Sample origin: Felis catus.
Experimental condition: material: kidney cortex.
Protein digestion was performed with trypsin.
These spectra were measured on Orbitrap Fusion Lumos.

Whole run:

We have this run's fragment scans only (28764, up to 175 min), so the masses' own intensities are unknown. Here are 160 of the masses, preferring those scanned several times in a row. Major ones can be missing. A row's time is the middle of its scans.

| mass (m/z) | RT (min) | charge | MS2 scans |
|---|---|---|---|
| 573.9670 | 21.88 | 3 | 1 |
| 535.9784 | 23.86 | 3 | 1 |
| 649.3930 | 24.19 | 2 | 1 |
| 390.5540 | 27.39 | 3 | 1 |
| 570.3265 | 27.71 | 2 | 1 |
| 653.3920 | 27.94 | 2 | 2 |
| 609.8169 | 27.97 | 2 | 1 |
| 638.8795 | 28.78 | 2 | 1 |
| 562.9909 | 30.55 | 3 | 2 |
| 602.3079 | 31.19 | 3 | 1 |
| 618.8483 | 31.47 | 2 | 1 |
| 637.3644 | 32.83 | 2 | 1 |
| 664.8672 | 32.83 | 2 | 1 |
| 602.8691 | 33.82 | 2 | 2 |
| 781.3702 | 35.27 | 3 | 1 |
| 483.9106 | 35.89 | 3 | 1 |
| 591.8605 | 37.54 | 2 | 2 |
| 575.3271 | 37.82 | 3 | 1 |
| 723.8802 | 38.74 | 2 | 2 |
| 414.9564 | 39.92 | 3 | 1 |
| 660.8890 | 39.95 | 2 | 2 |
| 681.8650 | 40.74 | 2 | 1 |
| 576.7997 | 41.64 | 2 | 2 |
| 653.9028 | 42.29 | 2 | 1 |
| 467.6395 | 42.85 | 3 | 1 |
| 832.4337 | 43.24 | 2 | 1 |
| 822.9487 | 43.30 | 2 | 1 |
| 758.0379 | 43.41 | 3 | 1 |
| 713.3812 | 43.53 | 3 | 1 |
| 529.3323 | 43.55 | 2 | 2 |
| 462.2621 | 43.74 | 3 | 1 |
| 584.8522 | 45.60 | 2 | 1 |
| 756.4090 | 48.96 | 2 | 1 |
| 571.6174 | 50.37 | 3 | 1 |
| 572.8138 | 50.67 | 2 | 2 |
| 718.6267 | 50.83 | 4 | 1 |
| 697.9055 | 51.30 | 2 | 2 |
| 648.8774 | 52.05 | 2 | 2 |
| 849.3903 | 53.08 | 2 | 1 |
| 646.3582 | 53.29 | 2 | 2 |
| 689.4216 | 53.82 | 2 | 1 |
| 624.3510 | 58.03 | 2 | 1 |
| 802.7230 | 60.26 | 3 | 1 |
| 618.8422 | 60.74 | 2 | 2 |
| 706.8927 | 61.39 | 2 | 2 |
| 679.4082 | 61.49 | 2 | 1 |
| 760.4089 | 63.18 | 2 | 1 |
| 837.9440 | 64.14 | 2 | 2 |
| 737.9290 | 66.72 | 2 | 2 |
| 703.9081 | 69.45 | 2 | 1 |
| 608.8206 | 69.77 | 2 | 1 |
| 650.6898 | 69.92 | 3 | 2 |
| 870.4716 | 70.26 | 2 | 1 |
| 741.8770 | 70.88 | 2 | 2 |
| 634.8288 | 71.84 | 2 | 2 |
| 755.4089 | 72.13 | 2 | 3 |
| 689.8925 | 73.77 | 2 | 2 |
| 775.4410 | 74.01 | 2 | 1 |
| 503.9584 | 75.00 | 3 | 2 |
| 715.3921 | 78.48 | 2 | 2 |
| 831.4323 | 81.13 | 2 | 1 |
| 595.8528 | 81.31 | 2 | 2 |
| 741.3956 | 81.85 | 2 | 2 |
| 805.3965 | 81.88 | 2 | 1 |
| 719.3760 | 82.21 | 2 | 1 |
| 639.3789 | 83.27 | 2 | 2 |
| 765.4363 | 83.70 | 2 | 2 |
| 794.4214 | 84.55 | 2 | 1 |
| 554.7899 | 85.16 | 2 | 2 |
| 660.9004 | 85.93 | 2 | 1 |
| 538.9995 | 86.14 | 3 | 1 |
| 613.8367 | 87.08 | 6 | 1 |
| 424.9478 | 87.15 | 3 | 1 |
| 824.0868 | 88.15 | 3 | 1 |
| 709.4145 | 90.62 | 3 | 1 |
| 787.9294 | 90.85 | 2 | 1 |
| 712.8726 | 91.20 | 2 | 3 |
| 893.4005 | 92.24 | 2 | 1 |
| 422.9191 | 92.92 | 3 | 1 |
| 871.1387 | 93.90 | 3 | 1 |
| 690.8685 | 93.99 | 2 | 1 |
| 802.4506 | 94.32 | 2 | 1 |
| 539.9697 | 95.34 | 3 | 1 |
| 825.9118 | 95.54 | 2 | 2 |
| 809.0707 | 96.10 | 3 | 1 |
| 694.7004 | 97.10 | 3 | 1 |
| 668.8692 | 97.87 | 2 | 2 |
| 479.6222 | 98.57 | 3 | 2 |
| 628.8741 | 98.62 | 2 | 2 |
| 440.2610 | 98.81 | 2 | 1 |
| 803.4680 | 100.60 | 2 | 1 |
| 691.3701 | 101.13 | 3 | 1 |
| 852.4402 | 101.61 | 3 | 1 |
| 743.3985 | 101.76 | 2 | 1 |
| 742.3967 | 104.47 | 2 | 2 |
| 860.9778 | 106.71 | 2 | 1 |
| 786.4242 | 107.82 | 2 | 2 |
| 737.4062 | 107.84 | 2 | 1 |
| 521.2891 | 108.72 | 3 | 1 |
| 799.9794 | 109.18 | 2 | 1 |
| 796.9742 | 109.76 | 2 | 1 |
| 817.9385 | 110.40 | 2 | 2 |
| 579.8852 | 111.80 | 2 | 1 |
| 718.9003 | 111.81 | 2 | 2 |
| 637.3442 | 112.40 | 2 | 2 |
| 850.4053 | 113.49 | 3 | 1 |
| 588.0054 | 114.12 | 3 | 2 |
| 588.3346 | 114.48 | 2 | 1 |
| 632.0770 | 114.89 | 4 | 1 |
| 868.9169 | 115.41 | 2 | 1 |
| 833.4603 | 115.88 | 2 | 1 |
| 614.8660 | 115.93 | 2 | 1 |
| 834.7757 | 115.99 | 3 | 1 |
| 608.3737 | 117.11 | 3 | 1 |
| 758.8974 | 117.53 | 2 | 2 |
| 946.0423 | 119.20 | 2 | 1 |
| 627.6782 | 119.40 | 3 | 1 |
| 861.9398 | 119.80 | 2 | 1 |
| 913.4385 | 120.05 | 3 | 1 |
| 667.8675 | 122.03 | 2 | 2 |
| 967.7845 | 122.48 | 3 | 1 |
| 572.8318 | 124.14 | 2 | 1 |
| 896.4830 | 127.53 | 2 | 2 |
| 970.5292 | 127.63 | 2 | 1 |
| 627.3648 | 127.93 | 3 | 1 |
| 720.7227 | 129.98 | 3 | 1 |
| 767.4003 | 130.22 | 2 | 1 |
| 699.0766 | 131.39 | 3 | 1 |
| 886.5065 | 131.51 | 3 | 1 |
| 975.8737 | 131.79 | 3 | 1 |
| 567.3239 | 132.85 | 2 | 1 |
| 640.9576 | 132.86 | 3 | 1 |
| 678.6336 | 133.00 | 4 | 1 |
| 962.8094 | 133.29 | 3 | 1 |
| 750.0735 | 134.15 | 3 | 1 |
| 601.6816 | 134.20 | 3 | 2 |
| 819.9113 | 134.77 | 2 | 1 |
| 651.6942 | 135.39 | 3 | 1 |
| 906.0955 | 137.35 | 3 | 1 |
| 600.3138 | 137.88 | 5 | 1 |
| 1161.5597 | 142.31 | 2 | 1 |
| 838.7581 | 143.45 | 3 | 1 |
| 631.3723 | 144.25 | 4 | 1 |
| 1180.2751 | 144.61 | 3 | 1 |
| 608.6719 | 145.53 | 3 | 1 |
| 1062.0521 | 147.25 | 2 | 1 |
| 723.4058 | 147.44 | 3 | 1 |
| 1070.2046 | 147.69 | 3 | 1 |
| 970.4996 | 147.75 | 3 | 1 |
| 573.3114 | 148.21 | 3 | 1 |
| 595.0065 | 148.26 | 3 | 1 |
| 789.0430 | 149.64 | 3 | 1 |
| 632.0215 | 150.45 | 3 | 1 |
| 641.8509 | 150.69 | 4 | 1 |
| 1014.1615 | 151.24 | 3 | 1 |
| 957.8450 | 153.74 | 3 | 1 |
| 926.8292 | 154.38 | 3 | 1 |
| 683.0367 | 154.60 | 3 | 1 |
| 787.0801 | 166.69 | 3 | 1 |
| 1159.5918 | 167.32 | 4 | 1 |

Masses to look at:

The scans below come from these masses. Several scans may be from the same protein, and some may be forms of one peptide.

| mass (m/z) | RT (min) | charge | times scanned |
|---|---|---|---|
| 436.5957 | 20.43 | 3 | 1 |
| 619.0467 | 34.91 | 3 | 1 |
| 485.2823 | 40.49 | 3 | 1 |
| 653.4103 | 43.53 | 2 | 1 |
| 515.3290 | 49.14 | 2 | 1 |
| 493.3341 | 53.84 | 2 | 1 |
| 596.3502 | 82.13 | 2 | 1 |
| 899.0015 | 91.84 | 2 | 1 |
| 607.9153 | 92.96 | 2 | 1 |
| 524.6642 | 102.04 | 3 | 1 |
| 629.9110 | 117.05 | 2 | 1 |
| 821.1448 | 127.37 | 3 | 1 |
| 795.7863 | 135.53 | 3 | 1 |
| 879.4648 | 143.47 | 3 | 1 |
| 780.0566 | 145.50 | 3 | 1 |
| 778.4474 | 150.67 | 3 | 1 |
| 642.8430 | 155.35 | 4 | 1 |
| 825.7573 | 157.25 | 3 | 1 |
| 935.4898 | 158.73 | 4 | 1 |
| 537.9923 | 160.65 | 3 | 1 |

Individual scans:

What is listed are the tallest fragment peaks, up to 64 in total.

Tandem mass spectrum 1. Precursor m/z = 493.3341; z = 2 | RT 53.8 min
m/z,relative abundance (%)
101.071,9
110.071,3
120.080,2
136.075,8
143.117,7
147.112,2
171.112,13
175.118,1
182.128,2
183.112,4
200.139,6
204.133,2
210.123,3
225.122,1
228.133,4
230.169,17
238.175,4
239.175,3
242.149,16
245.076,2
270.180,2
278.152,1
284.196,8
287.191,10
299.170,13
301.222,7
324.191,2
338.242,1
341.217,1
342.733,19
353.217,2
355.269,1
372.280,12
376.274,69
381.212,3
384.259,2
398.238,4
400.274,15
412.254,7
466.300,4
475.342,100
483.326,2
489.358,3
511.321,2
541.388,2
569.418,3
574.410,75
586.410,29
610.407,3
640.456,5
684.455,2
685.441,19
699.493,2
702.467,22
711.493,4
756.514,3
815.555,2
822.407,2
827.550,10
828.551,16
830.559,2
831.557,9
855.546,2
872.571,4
Sequence: LGLQVVK(tmt)
Confidence: confident, 99%
Protein: Dimethylargininase (DDAH1, A0ABI7YPM5)
Matched peaks: y2 = 475.342, y3 = 574.410, y1 = 376.274, y4 = 702.467, y4-NH3 = 685.441, cleaved tag = 230.169, int LQ = 242.149, int GLQ = 299.170, b2 = 171.112, imm(Q) = 101.071, b3 = 284.196, b4 = 412.254, a2 = 143.117, int QV-CO = 200.139, y6 = 872.571, int GLQV = 398.238, int QV = 228.133, b5 = 511.321, y4-H2O = 684.455, a5 = 483.326, a4 = 384.259, y6-NH3 = 855.546, y5 = 815.555, int LQV = 341.217

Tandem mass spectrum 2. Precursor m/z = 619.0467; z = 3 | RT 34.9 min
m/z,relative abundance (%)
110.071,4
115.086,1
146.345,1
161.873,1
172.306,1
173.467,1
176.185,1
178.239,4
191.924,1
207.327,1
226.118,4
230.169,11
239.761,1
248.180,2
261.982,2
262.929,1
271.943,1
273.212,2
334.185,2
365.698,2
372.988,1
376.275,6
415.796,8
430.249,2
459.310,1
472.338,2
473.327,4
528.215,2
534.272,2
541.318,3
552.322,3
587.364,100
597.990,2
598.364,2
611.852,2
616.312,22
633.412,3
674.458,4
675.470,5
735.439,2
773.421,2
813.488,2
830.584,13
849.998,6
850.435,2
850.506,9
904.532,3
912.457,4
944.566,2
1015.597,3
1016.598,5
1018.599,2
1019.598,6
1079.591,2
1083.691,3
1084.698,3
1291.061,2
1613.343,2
Sequence: (tmt)-AEADPQAIPK(tmt)K(tmt)
Confidence: confident, 99%
Protein: Methyl-CpG-binding protein 2 (MECP2, A0ABI7VSL7)
Matched peaks: b4 = 616.312, y3 = 830.584, cleaved tag = 230.169, y3++ = 415.796, y1 = 376.275, b7 = 912.457, y4++ = 472.338, b2 = 430.249, a1 = 273.212

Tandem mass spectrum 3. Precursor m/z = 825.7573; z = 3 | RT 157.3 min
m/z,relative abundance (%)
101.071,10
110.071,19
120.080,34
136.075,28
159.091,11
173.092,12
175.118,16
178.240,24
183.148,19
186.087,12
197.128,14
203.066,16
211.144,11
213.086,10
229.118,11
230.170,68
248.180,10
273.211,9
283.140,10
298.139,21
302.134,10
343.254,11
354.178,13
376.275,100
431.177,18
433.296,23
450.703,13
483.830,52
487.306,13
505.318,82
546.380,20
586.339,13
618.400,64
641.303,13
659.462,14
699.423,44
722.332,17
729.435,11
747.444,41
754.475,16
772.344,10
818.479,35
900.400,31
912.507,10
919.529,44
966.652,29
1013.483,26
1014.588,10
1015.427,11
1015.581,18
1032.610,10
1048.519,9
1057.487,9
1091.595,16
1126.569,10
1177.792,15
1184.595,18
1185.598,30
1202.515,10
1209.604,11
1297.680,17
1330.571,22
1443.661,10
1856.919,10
Sequence: DSLDPSFTHAMQLLTAEIEK(tmt)
Confidence: confident, 99%
Protein: K Homology domain-containing protein (KHDRBS1, A0ABI8AL60)
Matched peaks: y1 = 376.275, y2 = 505.318, cleaved tag = 230.170, y3 = 618.400, y6 = 919.529, y4 = 747.444, y5 = 818.479, imm(F) = 120.080, b12 = 1330.571, b3-H2O = 298.139, imm(H) = 110.071, b4 = 431.177, y7-NH3 = 1015.581, b13++ = 722.332, b2 = 203.066, int PSFTHA = 641.303, y2-H2O = 487.306, int TA = 173.092, y4-H2O = 729.435, int LD = 229.118, b11 = 1202.515, int DP = 213.086, y7 = 1032.610, b13 = 1443.661, int TAE = 302.134, imm(Q) = 101.071

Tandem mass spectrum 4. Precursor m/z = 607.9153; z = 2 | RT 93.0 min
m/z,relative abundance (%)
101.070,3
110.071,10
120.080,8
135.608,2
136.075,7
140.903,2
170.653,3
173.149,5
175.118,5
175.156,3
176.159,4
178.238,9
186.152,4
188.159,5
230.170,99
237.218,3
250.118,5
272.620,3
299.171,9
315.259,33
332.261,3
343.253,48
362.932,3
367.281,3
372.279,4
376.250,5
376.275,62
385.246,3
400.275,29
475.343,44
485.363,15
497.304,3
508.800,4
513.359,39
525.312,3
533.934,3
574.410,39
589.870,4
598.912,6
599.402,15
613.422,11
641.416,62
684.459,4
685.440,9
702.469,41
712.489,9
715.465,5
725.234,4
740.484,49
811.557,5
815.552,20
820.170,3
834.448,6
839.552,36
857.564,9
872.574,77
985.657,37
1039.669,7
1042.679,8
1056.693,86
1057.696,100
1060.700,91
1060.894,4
Against scan 1, the neutral mass is about 229.16 Da heavier. Recurring here: that scan's y1, y2, y3, y4, y5 and y6. Shifted by that mass: that scan's b2 to 400.275, b3 to 513.359, b4 to 641.416, b5 to 740.484.
Sequence: (tmt)-LGLQVVK(tmt)
Confidence: confident, 99%
Protein: Dimethylargininase (DDAH1, A0ABI7YPM5)
Matched peaks: cleaved tag = 230.170, y6 = 872.574, y1 = 376.275, b4 = 641.416, b5 = 740.484, b1 = 343.253, y2 = 475.343, y4 = 702.469, b3 = 513.359, y3 = 574.410, b6 = 839.552, a1 = 315.259, b2 = 400.275, y5 = 815.552, precursor-NH3++ = 599.402, a3 = 485.363, a4 = 613.422, int GLQ = 299.171, a5 = 712.489, y4-NH3 = 685.440, precursor-H2O++ = 598.912, a6 = 811.557, a2 = 372.279, y4-H2O = 684.459, imm(Q) = 101.070

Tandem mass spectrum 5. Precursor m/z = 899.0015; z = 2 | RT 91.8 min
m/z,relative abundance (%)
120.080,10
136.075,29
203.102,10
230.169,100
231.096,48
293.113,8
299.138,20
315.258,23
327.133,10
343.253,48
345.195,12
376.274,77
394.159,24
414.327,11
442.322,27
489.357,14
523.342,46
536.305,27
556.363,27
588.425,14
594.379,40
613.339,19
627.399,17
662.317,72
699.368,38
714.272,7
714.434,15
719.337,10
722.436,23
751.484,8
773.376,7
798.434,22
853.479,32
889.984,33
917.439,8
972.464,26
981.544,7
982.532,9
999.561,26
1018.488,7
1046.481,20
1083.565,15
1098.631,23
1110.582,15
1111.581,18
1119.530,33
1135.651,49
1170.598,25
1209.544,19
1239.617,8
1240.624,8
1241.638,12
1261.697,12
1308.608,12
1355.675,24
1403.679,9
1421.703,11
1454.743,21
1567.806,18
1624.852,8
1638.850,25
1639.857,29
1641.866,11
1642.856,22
Sequence: (tmt)-LVNASGEVVYC(cam)K(tmt)
Confidence: confident, 99%
Protein: Catalase (CAT, A0ABI7Z787)
Matched peaks: cleaved tag = 230.169, y1 = 376.274, b1 = 343.253, y3 = 699.368, precursor-H2O++ = 889.984, imm(Y) = 136.075, b2 = 442.322, b3 = 556.363, y2 = 536.305, b8 = 999.561, y8 = 1170.598, y10 = 1355.675, b9 = 1098.631, a1 = 315.258, y4 = 798.434, y11 = 1454.743, b4 = 627.399, y7 = 1083.565, b5 = 714.434, b10 = 1261.697, y9 = 1241.638, a2 = 414.327, b8-NH3 = 982.532, b8-H2O = 981.544

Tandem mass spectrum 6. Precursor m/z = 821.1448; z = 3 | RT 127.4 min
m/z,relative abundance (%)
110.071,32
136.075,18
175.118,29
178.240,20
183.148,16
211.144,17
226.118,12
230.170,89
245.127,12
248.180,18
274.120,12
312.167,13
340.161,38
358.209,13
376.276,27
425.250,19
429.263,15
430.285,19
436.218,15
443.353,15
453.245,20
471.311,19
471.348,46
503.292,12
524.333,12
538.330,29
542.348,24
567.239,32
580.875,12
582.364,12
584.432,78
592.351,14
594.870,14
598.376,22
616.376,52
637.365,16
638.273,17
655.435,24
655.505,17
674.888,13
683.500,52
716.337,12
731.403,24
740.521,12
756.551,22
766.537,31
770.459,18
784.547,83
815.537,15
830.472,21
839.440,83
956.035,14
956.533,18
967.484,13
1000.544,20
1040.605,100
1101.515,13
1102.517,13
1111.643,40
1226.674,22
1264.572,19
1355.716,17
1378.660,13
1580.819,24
Sequence: K(tmt)ILVTPPQEDAPLVDITNIR
Confidence: confident, 99%
Protein: Transketolase (TKT, A0ABI7YVR3)
Matched peaks: y9 = 1040.605, cleaved tag = 230.170, b5 = 784.547, y15++ = 839.440, b3 = 584.432, b4 = 683.500, y5 = 616.376, b2 = 471.348, y10 = 1111.643, int PPQED = 567.239, b5-H2O = 766.537, y1 = 175.118, y6 = 731.403, y14 = 1580.819, y11 = 1226.674, a5 = 756.551, y7 = 830.472, a4 = 655.505, y12 = 1355.716, int PL = 211.144, int PPQEDA = 638.273, int PL-CO = 183.148, a2 = 443.353, int PQ = 226.118, y4 = 503.292

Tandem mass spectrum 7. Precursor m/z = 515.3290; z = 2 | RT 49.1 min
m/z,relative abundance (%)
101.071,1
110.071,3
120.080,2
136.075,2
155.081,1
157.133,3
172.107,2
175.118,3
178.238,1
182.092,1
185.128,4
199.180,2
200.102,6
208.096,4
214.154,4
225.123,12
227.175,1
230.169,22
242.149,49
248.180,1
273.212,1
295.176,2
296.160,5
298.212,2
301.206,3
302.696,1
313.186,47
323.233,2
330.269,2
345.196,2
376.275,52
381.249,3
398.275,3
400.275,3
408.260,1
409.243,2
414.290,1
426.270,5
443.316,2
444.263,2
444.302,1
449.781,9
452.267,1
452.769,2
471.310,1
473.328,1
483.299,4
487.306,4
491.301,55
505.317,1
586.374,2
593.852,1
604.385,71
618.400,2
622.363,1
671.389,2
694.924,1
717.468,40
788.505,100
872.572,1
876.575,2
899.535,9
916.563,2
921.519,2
Sequence: IQALLDK(tmt)
Confidence: confident, 99%
Protein: Catalase (CAT, A0ABI7Z787)
Matched peaks: y5 = 788.505, y3 = 604.385, y2 = 491.301, y1 = 376.275, b2 = 242.149, b3 = 313.186, y4 = 717.468, cleaved tag = 230.169, b2-NH3 = 225.123, y6-H2O++ = 449.781, y6-NH3 = 899.535, int QA = 200.102, b4 = 426.270, b3-NH3 = 296.160, int AL = 185.128, a2 = 214.154, a4 = 398.275, int AL-CO = 157.133, b3-H2O = 295.176, int LL-CO = 199.180, int ALL = 298.212, b4-NH3 = 409.243, y6 = 916.563, int QA-CO = 172.107, y3-H2O = 586.374, b4-H2O = 408.260, imm(Q) = 101.071, int LL = 227.175

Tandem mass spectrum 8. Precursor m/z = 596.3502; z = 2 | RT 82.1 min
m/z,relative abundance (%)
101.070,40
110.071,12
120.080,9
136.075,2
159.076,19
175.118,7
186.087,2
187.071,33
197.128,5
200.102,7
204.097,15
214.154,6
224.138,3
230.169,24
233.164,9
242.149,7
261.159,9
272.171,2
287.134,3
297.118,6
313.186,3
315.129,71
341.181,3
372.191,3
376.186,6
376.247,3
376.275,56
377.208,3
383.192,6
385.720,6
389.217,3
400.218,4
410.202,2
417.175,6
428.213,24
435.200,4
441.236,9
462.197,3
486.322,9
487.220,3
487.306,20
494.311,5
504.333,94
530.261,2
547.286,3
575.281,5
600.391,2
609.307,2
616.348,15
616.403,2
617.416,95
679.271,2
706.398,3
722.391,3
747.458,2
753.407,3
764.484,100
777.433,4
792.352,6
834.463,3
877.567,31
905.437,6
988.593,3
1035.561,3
Sequence: DAQLFIQK(tmt)
Confidence: confident, 99%
Protein: Catalase (CAT, A0ABI7Z787)
Matched peaks: y4 = 764.484, y3 = 617.416, y2 = 504.333, b3 = 315.129, y1 = 376.275, imm(Q) = 101.070, b2 = 187.071, y5 = 877.567, b4 = 428.213, cleaved tag = 230.169, y2-NH3 = 487.306, a2 = 159.076, imm(F) = 120.080, y2-H2O = 486.322, int LF = 261.159, int LF-CO = 233.164, int QL = 242.149, int AQ = 200.102, int QL-CO = 214.154, b3-H2O = 297.118, b5 = 575.281, a4 = 400.218, a3 = 287.134, a5 = 547.286, int QLF = 389.217, int AQL = 313.186, y6-NH3 = 988.593, b4-H2O = 410.202, y3-NH3 = 600.391, y4-NH3 = 747.458

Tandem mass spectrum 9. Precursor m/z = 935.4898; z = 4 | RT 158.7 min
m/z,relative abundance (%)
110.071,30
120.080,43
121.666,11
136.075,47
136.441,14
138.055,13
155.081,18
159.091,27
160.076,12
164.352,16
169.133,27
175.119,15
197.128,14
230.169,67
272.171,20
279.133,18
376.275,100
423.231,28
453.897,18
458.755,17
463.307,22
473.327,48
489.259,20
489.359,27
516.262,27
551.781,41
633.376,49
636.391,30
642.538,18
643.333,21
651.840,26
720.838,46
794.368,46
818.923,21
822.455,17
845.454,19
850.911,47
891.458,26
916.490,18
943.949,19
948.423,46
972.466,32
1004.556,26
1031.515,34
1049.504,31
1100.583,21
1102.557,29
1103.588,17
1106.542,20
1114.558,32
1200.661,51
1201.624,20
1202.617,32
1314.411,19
Sequence: (tmt)-DSNTWDVHQQFLWGPGLLITPVLEEGAEK(tmt) at M+1
Confidence: probable, 90%
Protein: P-type domain-containing protein (MGAM, A0ABI7Z024)
Matched peaks: y1 = 376.275, cleaved tag = 230.169, y9 = 1200.661, y4 = 633.376, b12++ = 850.911, b6 = 948.423, b10++ = 720.838, b11++ = 794.368, imm(F) = 120.080, b14++ = 972.466, b16++ = 1049.504, imm(H) = 110.071, imm(W) = 159.091, y6 = 891.458, y7 = 1004.556, b13++ = 943.949

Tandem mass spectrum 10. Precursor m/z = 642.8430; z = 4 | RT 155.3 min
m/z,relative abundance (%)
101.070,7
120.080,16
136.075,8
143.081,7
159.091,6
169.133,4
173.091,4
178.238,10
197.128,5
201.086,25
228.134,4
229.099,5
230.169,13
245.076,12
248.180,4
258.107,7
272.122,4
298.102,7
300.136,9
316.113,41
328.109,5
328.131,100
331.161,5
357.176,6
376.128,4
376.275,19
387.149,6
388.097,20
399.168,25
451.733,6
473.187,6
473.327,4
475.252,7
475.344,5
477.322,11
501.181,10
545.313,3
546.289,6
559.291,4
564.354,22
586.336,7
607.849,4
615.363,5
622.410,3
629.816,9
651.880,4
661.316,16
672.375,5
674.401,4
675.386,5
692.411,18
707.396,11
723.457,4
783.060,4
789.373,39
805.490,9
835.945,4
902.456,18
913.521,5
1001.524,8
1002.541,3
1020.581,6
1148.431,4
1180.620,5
Sequence: (tmt)-NM(ox)ADQIVQEIC(cam)SQIQSTK(tmt) at M+1
Confidence: likely, 75%
Close rivals: (tmt)-N(deam)M(ox)ADQIVQEIC(cam)SQIQSTK(tmt) (unlikely, 5%)
A deamidated peptide is hard to tell from a heavier isotope of the unmodified one.
Protein: Transketolase (TKT, A0ABI7YVR3), if the peptide is right
Matched peaks for the leading candidate: y3 = 564.354, y1 = 376.275, y4 = 692.411, cleaved tag = 230.169, y2 = 477.322, y5 = 805.490, imm(Q) = 101.070, y7 = 1020.581, y4-NH3 = 675.386, y8 = 1180.620, y4-H2O = 674.401

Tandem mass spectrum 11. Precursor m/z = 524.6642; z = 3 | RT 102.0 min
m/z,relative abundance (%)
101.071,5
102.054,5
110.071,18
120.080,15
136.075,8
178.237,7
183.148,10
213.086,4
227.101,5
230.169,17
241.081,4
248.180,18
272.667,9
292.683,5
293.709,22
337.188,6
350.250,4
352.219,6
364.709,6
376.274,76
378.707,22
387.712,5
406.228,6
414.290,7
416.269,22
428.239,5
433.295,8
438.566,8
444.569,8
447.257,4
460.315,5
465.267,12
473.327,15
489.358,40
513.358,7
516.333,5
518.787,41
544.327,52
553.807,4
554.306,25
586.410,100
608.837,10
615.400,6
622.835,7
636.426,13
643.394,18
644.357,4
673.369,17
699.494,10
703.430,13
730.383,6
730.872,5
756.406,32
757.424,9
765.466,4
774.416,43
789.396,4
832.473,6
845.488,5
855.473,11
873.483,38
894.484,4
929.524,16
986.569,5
Sequence: (tmt)-SVQETVLPIK(tmt)
Confidence: confident, 99%
Protein: Methyl-CpG-binding protein 2 (MECP2, A0ABI7VSL7)
Matched peaks: y3 = 586.410, y1 = 376.274, b3 = 544.327, b5 = 774.416, y2 = 489.358, b6 = 873.483, b5-H2O = 756.406, y3++ = 293.709, b2 = 416.269, b4 = 673.369, cleaved tag = 230.169, b6-H2O = 855.473, y4 = 699.494, imm(Q) = 101.071, a6 = 845.488, b7 = 986.569, imm(E) = 102.054, a3 = 516.333, y4++ = 350.250

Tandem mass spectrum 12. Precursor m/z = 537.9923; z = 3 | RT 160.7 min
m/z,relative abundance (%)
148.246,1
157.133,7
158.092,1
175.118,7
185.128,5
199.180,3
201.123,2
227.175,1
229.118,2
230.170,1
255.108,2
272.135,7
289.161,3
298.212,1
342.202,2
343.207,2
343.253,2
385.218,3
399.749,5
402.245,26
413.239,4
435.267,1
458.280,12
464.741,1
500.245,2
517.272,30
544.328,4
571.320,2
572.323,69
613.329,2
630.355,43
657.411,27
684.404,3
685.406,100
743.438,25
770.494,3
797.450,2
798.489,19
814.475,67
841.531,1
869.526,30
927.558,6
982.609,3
Sequence: (tmt)-LDNLIAILDINR
Confidence: confident, 99%
Protein: Transketolase (TKT, A0ABI7YVR3)
Matched peaks: b4 = 685.406, b3 = 572.323, y7 = 814.475, y5 = 630.355, b6 = 869.526, y4 = 517.272, a4 = 657.411, y3 = 402.245, y6 = 743.438, b5 = 798.489, b2 = 458.280, int IA-CO = 157.133, y1 = 175.118, y2-NH3 = 272.135, y8 = 927.558, int IA = 185.128, a3 = 544.328, int AILD = 413.239, b7 = 982.609, y2 = 289.161, y3-NH3 = 385.218, a5 = 770.494, int LI-CO = 199.180, int LD-CO = 201.123, b1 = 343.253, y4-NH3 = 500.245, int ILD = 342.202, int LD = 229.118, y5-NH3 = 613.329, y7-NH3 = 797.450, cleaved tag = 230.170, y1-NH3 = 158.092, a6 = 841.531, int LI = 227.175, int LIA = 298.212

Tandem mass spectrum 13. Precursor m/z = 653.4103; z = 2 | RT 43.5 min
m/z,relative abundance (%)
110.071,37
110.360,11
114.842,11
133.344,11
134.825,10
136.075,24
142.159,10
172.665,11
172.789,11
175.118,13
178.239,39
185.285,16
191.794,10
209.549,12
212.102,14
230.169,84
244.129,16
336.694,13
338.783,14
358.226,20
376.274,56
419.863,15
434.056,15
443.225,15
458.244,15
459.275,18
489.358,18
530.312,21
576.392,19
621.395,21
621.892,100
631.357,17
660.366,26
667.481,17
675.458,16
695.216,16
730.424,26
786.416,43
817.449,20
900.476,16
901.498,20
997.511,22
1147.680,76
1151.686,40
Sequence: (tmt)-GATATVSLK(tmt)
Confidence: confident, 99%
Protein: P-type domain-containing protein (MGAM, A0ABI7Z024)
Matched peaks: cleaved tag = 230.169, y1 = 376.274, b6 = 730.424, b4 = 530.312, b7 = 817.449, b2 = 358.226, y3 = 576.392, b3 = 459.275, y2 = 489.358, b5 = 631.357, y4 = 675.458, int ATA = 244.129

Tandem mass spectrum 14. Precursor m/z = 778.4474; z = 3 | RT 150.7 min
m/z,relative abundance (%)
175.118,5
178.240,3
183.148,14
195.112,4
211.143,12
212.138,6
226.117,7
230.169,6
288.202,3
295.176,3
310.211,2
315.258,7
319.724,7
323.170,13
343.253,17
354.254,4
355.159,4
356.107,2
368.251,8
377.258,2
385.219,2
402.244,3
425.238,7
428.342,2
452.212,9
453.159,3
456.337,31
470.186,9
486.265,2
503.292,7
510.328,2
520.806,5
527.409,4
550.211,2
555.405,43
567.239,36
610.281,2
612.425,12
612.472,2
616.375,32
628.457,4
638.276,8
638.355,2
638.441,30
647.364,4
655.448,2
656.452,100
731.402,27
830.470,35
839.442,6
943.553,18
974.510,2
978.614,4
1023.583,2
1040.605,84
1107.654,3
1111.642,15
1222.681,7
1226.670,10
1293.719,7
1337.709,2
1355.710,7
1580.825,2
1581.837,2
Compared with scan 6, this peptide measures about 128.09 Da lighter. The peaks in common include scan 6's y6, y7, y9, y10, y11, y12, y14 and y15++. Moved by the same mass: that scan's b2 to 343.253 (b1 here), b3 to 456.337 (b2 here), b4 to 555.405 (b3 here), b5 to 656.452 (b4 here).
Sequence: (tmt)-ILVTPPQEDAPLVDITNIR
Confidence: confident, 99%
Protein: Transketolase (TKT, A0ABI7YVR3)
Matched peaks: b4 = 656.452, y9 = 1040.605, b3 = 555.405, int PPQED = 567.239, y7 = 830.470, y5 = 616.375, b2 = 456.337, b4-H2O = 638.441, y6 = 731.402, y8 = 943.553, b1 = 343.253, y10 = 1111.642, int PL-CO = 183.148, int PPQ = 323.170, int PL = 211.143, y11 = 1226.670, int PQED = 470.186, int PPQE = 452.212, int PPQEDA = 638.276, int PLVD = 425.238, b9 = 1222.681, y4 = 503.292, y12 = 1355.710, b10 = 1293.719, a1 = 315.258, int PQ = 226.117, y15++ = 839.442, cleaved tag = 230.169, y1 = 175.118, y9++ = 520.806, a4 = 628.457, int PQE = 355.159, int PP = 195.112, b7 = 978.614, a3 = 527.409, y2 = 288.202, y3 = 402.244, b8 = 1107.654, a2 = 428.342, y12-H2O = 1337.709, int PLV = 310.211, y3-NH3 = 385.219, y9-NH3 = 1023.583, y4-NH3 = 486.265, y14 M+1 = 1581.837, y14 = 1580.825

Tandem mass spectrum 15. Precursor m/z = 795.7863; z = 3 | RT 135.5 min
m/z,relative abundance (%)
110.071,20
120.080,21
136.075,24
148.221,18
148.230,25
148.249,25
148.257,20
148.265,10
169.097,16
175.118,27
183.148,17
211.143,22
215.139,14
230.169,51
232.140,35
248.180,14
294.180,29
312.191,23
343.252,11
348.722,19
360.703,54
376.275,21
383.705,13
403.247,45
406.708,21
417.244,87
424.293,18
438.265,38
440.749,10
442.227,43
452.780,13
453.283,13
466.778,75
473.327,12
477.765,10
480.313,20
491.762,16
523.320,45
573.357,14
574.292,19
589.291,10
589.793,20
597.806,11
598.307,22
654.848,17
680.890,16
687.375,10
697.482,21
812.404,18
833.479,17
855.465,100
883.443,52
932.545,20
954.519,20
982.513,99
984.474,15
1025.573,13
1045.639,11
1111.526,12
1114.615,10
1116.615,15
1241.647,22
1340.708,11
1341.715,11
Sequence: (tmt)-AHPQGLVLVTDAVPALGLGN(deam)GR
Confidence: confident, 98%
Protein: N-acetylglucosamine-6-phosphate deacetylase (GTPBP3, A0ABI7WKQ7)
Matched peaks: y9 = 855.465, b6++ = 417.244, b7++ = 466.778, b5++ = 360.703, cleaved tag = 230.169, b8++ = 523.320, b2 = 438.265, y2 = 232.140, y1 = 175.118, y13 = 1241.647, b7 = 932.545, imm(H) = 110.071, y6 = 574.292, b6 = 833.479, int PA = 169.097, b11++ = 680.890, y11 = 1025.573, b8 = 1045.639, y14 M+1 = 1341.715, y14 = 1340.708, y7 = 687.375

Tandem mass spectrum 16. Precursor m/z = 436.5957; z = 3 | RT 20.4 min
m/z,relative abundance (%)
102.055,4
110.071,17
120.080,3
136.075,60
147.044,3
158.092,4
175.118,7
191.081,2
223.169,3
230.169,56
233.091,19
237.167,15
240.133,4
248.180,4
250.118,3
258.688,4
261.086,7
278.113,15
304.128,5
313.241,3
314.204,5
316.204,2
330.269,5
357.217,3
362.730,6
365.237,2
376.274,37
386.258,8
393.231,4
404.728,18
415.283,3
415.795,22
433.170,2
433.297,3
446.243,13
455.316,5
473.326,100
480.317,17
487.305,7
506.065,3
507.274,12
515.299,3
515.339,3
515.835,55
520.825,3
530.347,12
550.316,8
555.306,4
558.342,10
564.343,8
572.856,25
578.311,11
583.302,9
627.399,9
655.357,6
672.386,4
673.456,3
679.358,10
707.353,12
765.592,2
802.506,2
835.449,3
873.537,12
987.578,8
Sequence: YNAEK(tmt)PK(tmt)
Confidence: confident, 99%
Protein: Catalase (CAT, A0ABI7Z787)
Matched peaks: y2 = 473.326, imm(Y) = 136.075, cleaved tag = 230.169, y5++ = 515.835, y1 = 376.274, y6++ = 572.856, y3++ = 415.795, y4++ = 480.317, y2++ = 237.167, b2 = 278.113, int AEK(tmt) = 558.342, y6-NH3++ = 564.343, int EK(tmt) = 487.305, b2-NH3 = 261.086, y2-H2O = 455.316, int NAEK(tmt) = 672.386, imm(E) = 102.055, b5 = 835.449, a2 = 250.118

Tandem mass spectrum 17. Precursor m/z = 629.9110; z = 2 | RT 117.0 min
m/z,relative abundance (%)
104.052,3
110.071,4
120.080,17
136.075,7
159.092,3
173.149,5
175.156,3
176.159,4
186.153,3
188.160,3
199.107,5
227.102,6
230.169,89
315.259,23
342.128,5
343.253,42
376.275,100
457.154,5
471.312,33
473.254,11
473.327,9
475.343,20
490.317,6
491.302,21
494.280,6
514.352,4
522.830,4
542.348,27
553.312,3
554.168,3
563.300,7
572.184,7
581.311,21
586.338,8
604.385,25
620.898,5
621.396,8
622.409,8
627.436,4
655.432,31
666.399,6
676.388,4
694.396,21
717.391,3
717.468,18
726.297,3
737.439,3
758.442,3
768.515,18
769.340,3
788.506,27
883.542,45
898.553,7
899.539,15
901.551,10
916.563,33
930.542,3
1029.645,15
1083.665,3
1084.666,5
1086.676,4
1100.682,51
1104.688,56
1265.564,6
Relative to scan 7, the neutral mass is about 229.16 Da heavier. Shared peaks include that scan's y1, y2, y3, y4, y5 and y6. Shifted by that mass: scan 7's b2 to 471.312, b3 to 542.348, b4 to 655.432.
Sequence: (tmt)-IQALLDK(tmt)
Confidence: confident, 99%
Protein: Catalase (CAT, A0ABI7Z787)
Matched peaks: y1 = 376.275, cleaved tag = 230.169, b6 = 883.542, b1 = 343.253, b2 = 471.312, y6 = 916.563, b4 = 655.432, y5 = 788.506, b3 = 542.348, y3 = 604.385, a1 = 315.259, y2 = 491.302, b5 = 768.515, y4 = 717.468, y6-NH3 = 899.539, precursor-NH3++ = 621.396, y6-H2O = 898.553, precursor-H2O++ = 620.898, a4 = 627.436, a3 = 514.352

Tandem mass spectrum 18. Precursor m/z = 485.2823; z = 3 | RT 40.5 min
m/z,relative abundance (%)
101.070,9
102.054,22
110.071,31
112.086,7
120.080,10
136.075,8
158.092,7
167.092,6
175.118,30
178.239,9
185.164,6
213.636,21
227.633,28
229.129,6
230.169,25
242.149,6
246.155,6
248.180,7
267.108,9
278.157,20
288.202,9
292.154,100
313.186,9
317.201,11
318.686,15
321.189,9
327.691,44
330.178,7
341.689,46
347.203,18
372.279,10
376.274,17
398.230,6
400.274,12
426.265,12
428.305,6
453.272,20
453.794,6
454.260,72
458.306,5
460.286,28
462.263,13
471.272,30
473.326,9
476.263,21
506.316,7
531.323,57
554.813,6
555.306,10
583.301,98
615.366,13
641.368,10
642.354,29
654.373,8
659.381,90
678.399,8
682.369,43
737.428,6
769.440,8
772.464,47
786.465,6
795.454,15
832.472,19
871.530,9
Sequence: (tmt)-SHEVIQALTAR
Confidence: confident, 99%
Protein: N-acetylglucosamine-6-phosphate deacetylase (GTPBP3, A0ABI7WKQ7)
Matched peaks: b3++ = 292.154, b3 = 583.301, y6 = 659.381, b2 = 454.260, y5 = 531.323, y7 = 772.464, b4++ = 341.689, b4 = 682.369, imm(H) = 110.071, y1 = 175.118, y6-NH3 = 642.354, y4 = 460.286, b2++ = 227.633, cleaved tag = 230.169, imm(E) = 102.054, y3 = 347.203, b5 = 795.454, b6++ = 462.263, a2 = 426.265, b1 = 317.201, a3 = 555.306, y6-H2O = 641.368, int HE = 267.108, int IQA = 313.186, y6-H2O++ = 321.189, imm(Q) = 101.070, y8 = 871.530, a4 = 654.373, y3-NH3 = 330.178, y1-NH3 = 158.092, imm(R-NH3) = 112.086, b5++ = 398.230, int IQ = 242.149, y2-NH3 = 229.129, y2 = 246.155

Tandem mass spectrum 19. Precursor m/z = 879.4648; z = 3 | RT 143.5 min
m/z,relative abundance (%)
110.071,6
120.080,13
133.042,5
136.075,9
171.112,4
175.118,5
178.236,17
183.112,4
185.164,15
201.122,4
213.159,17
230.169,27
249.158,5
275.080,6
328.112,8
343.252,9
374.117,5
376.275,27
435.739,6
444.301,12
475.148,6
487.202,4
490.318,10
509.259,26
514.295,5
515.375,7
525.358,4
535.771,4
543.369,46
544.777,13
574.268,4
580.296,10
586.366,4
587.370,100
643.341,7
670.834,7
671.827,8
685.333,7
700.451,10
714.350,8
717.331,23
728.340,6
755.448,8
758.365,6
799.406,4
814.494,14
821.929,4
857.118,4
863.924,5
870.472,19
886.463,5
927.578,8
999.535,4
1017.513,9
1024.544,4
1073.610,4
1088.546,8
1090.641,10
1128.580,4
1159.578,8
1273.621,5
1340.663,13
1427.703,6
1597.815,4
Sequence: (tmt)-LTVPDDM(ox)AANC(cam)IYLNIPNK(tmt)
Confidence: confident, 99%
Protein: Dimethylargininase (DDAH1, A0ABI7YPM5)
Matched peaks: y3 = 587.370, b3 = 543.369, cleaved tag = 230.169, y1 = 376.275, b6 = 870.472, y5 = 814.494, b2 = 444.301, y4 = 700.451, y2 = 490.318, y7 = 1090.641, imm(Y) = 136.075, b1 = 343.252, b7 = 1017.513, b8 = 1088.546, int PDD = 328.112, y6 = 927.578, b9 = 1159.578, b5 = 755.448, a3 = 515.375, int PDDM(ox) = 475.148, int NC(cam) = 275.080, imm(C(cam)) = 133.042, b10 = 1273.621, b8-CH4SO = 1024.544, int TV = 201.122, b3-H2O = 525.358, int TV-H2O = 183.112, y7-NH3 = 1073.610

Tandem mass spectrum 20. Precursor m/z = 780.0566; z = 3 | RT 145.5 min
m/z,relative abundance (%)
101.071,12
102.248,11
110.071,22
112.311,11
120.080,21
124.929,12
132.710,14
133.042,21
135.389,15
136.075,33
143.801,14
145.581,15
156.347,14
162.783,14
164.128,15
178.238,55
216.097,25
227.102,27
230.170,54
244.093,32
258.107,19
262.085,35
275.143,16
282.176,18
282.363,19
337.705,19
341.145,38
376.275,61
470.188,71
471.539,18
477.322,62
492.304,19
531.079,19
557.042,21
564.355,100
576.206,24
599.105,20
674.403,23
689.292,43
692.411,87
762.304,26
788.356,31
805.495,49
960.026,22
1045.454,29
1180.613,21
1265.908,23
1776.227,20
Sequence: NM(ox)ADQIVQEIC(cam)SQIQSTK(tmt)
Confidence: confident, 99%
Protein: Transketolase (TKT, A0ABI7YVR3)
Matched peaks: y3 = 564.355, y4 = 692.411, y2 = 477.322, y1 = 376.275, cleaved tag = 230.170, y5 = 805.495, b6 = 689.292, b2 = 262.085, int DQ = 244.093, b7 = 788.356, b9 = 1045.454, int SQ = 216.097, b5 = 576.206, y4-H2O = 674.403, y8 = 1180.613, imm(C(cam)) = 133.042, y4-H2O++ = 337.705, int QE = 258.107, imm(Q) = 101.071

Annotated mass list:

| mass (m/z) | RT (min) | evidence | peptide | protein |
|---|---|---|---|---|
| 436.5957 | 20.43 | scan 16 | YNAEK(tmt)PK(tmt) | CAT |
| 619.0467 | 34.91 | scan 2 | (tmt)-AEADPQAIPK(tmt)K(tmt) | MECP2 |
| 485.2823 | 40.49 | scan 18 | (tmt)-SHEVIQALTAR | GTPBP3 |
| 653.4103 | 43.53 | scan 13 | (tmt)-GATATVSLK(tmt) | MGAM |
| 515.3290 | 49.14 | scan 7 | IQALLDK(tmt) | CAT |
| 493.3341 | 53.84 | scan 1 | LGLQVVK(tmt) | DDAH1 |
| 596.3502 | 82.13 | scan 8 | DAQLFIQK(tmt) | CAT |
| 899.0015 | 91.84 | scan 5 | (tmt)-LVNASGEVVYC(cam)K(tmt) | CAT |
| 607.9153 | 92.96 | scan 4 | (tmt)-LGLQVVK(tmt) | DDAH1 |
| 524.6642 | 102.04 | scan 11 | (tmt)-SVQETVLPIK(tmt) | MECP2 |
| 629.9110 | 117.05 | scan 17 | (tmt)-IQALLDK(tmt) | CAT |
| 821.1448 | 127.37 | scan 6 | K(tmt)ILVTPPQEDAPLVDITNIR | TKT |
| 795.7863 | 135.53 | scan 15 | (tmt)-AHPQGLVLVTDAVPALGLGN(deam)GR | GTPBP3 |
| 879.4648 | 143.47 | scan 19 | (tmt)-LTVPDDM(ox)AANC(cam)IYLNIPNK(tmt) | DDAH1 |
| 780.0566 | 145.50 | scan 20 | NM(ox)ADQIVQEIC(cam)SQIQSTK(tmt) | TKT |
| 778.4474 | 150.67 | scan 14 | (tmt)-ILVTPPQEDAPLVDITNIR | TKT |
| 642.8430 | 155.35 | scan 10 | (tmt)-NM(ox)ADQIVQEIC(cam)SQIQSTK(tmt) at M+1 (uncertain) | TKT, if the peptide is right |
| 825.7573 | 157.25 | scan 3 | DSLDPSFTHAMQLLTAEIEK(tmt) | KHDRBS1 |
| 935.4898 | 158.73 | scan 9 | (tmt)-DSNTWDVHQQFLWGPGLLITPVLEEGAEK(tmt) at M+1 | MGAM |
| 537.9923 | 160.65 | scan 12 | (tmt)-LDNLIAILDINR | TKT |

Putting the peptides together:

- Scans 1, 4 and 19: 2 peptides of Dimethylargininase (DDAH1, A0ABI7YPM5). These scans cover residues 58-64 and 212-230 of its 374 residues.
- Scans 2 and 11: 2 peptides of Methyl-CpG-binding protein 2 (MECP2, A0ABI7VSL7). These scans cover residues 269-279 and 307-316 of its 497 residues.
- Scans 5, 7, 8, 16 and 17: 4 peptides of Catalase (CAT, A0ABI7Z787). These scans cover residues 272-283, 519-526 and 543-556 of its 577 residues.
- Scans 6, 12, 14 and 20: 4 peptides of Transketolase (TKT, A0ABI7YVR3). These scans cover residues 238-249 and 328-365 of its 686 residues. Scan 10 may belong here too.
- Scans 9 and 13: 2 peptides of P-type domain-containing protein (MGAM, A0ABI7Z024). These scans cover residues 713-741 and 979-987 of its 1824 residues.
- Scans 15 and 18: 2 peptides of N-acetylglucosamine-6-phosphate deacetylase (GTPBP3, A0ABI7WKQ7). These scans cover residues 364-374 and 455-476 of its 580 residues.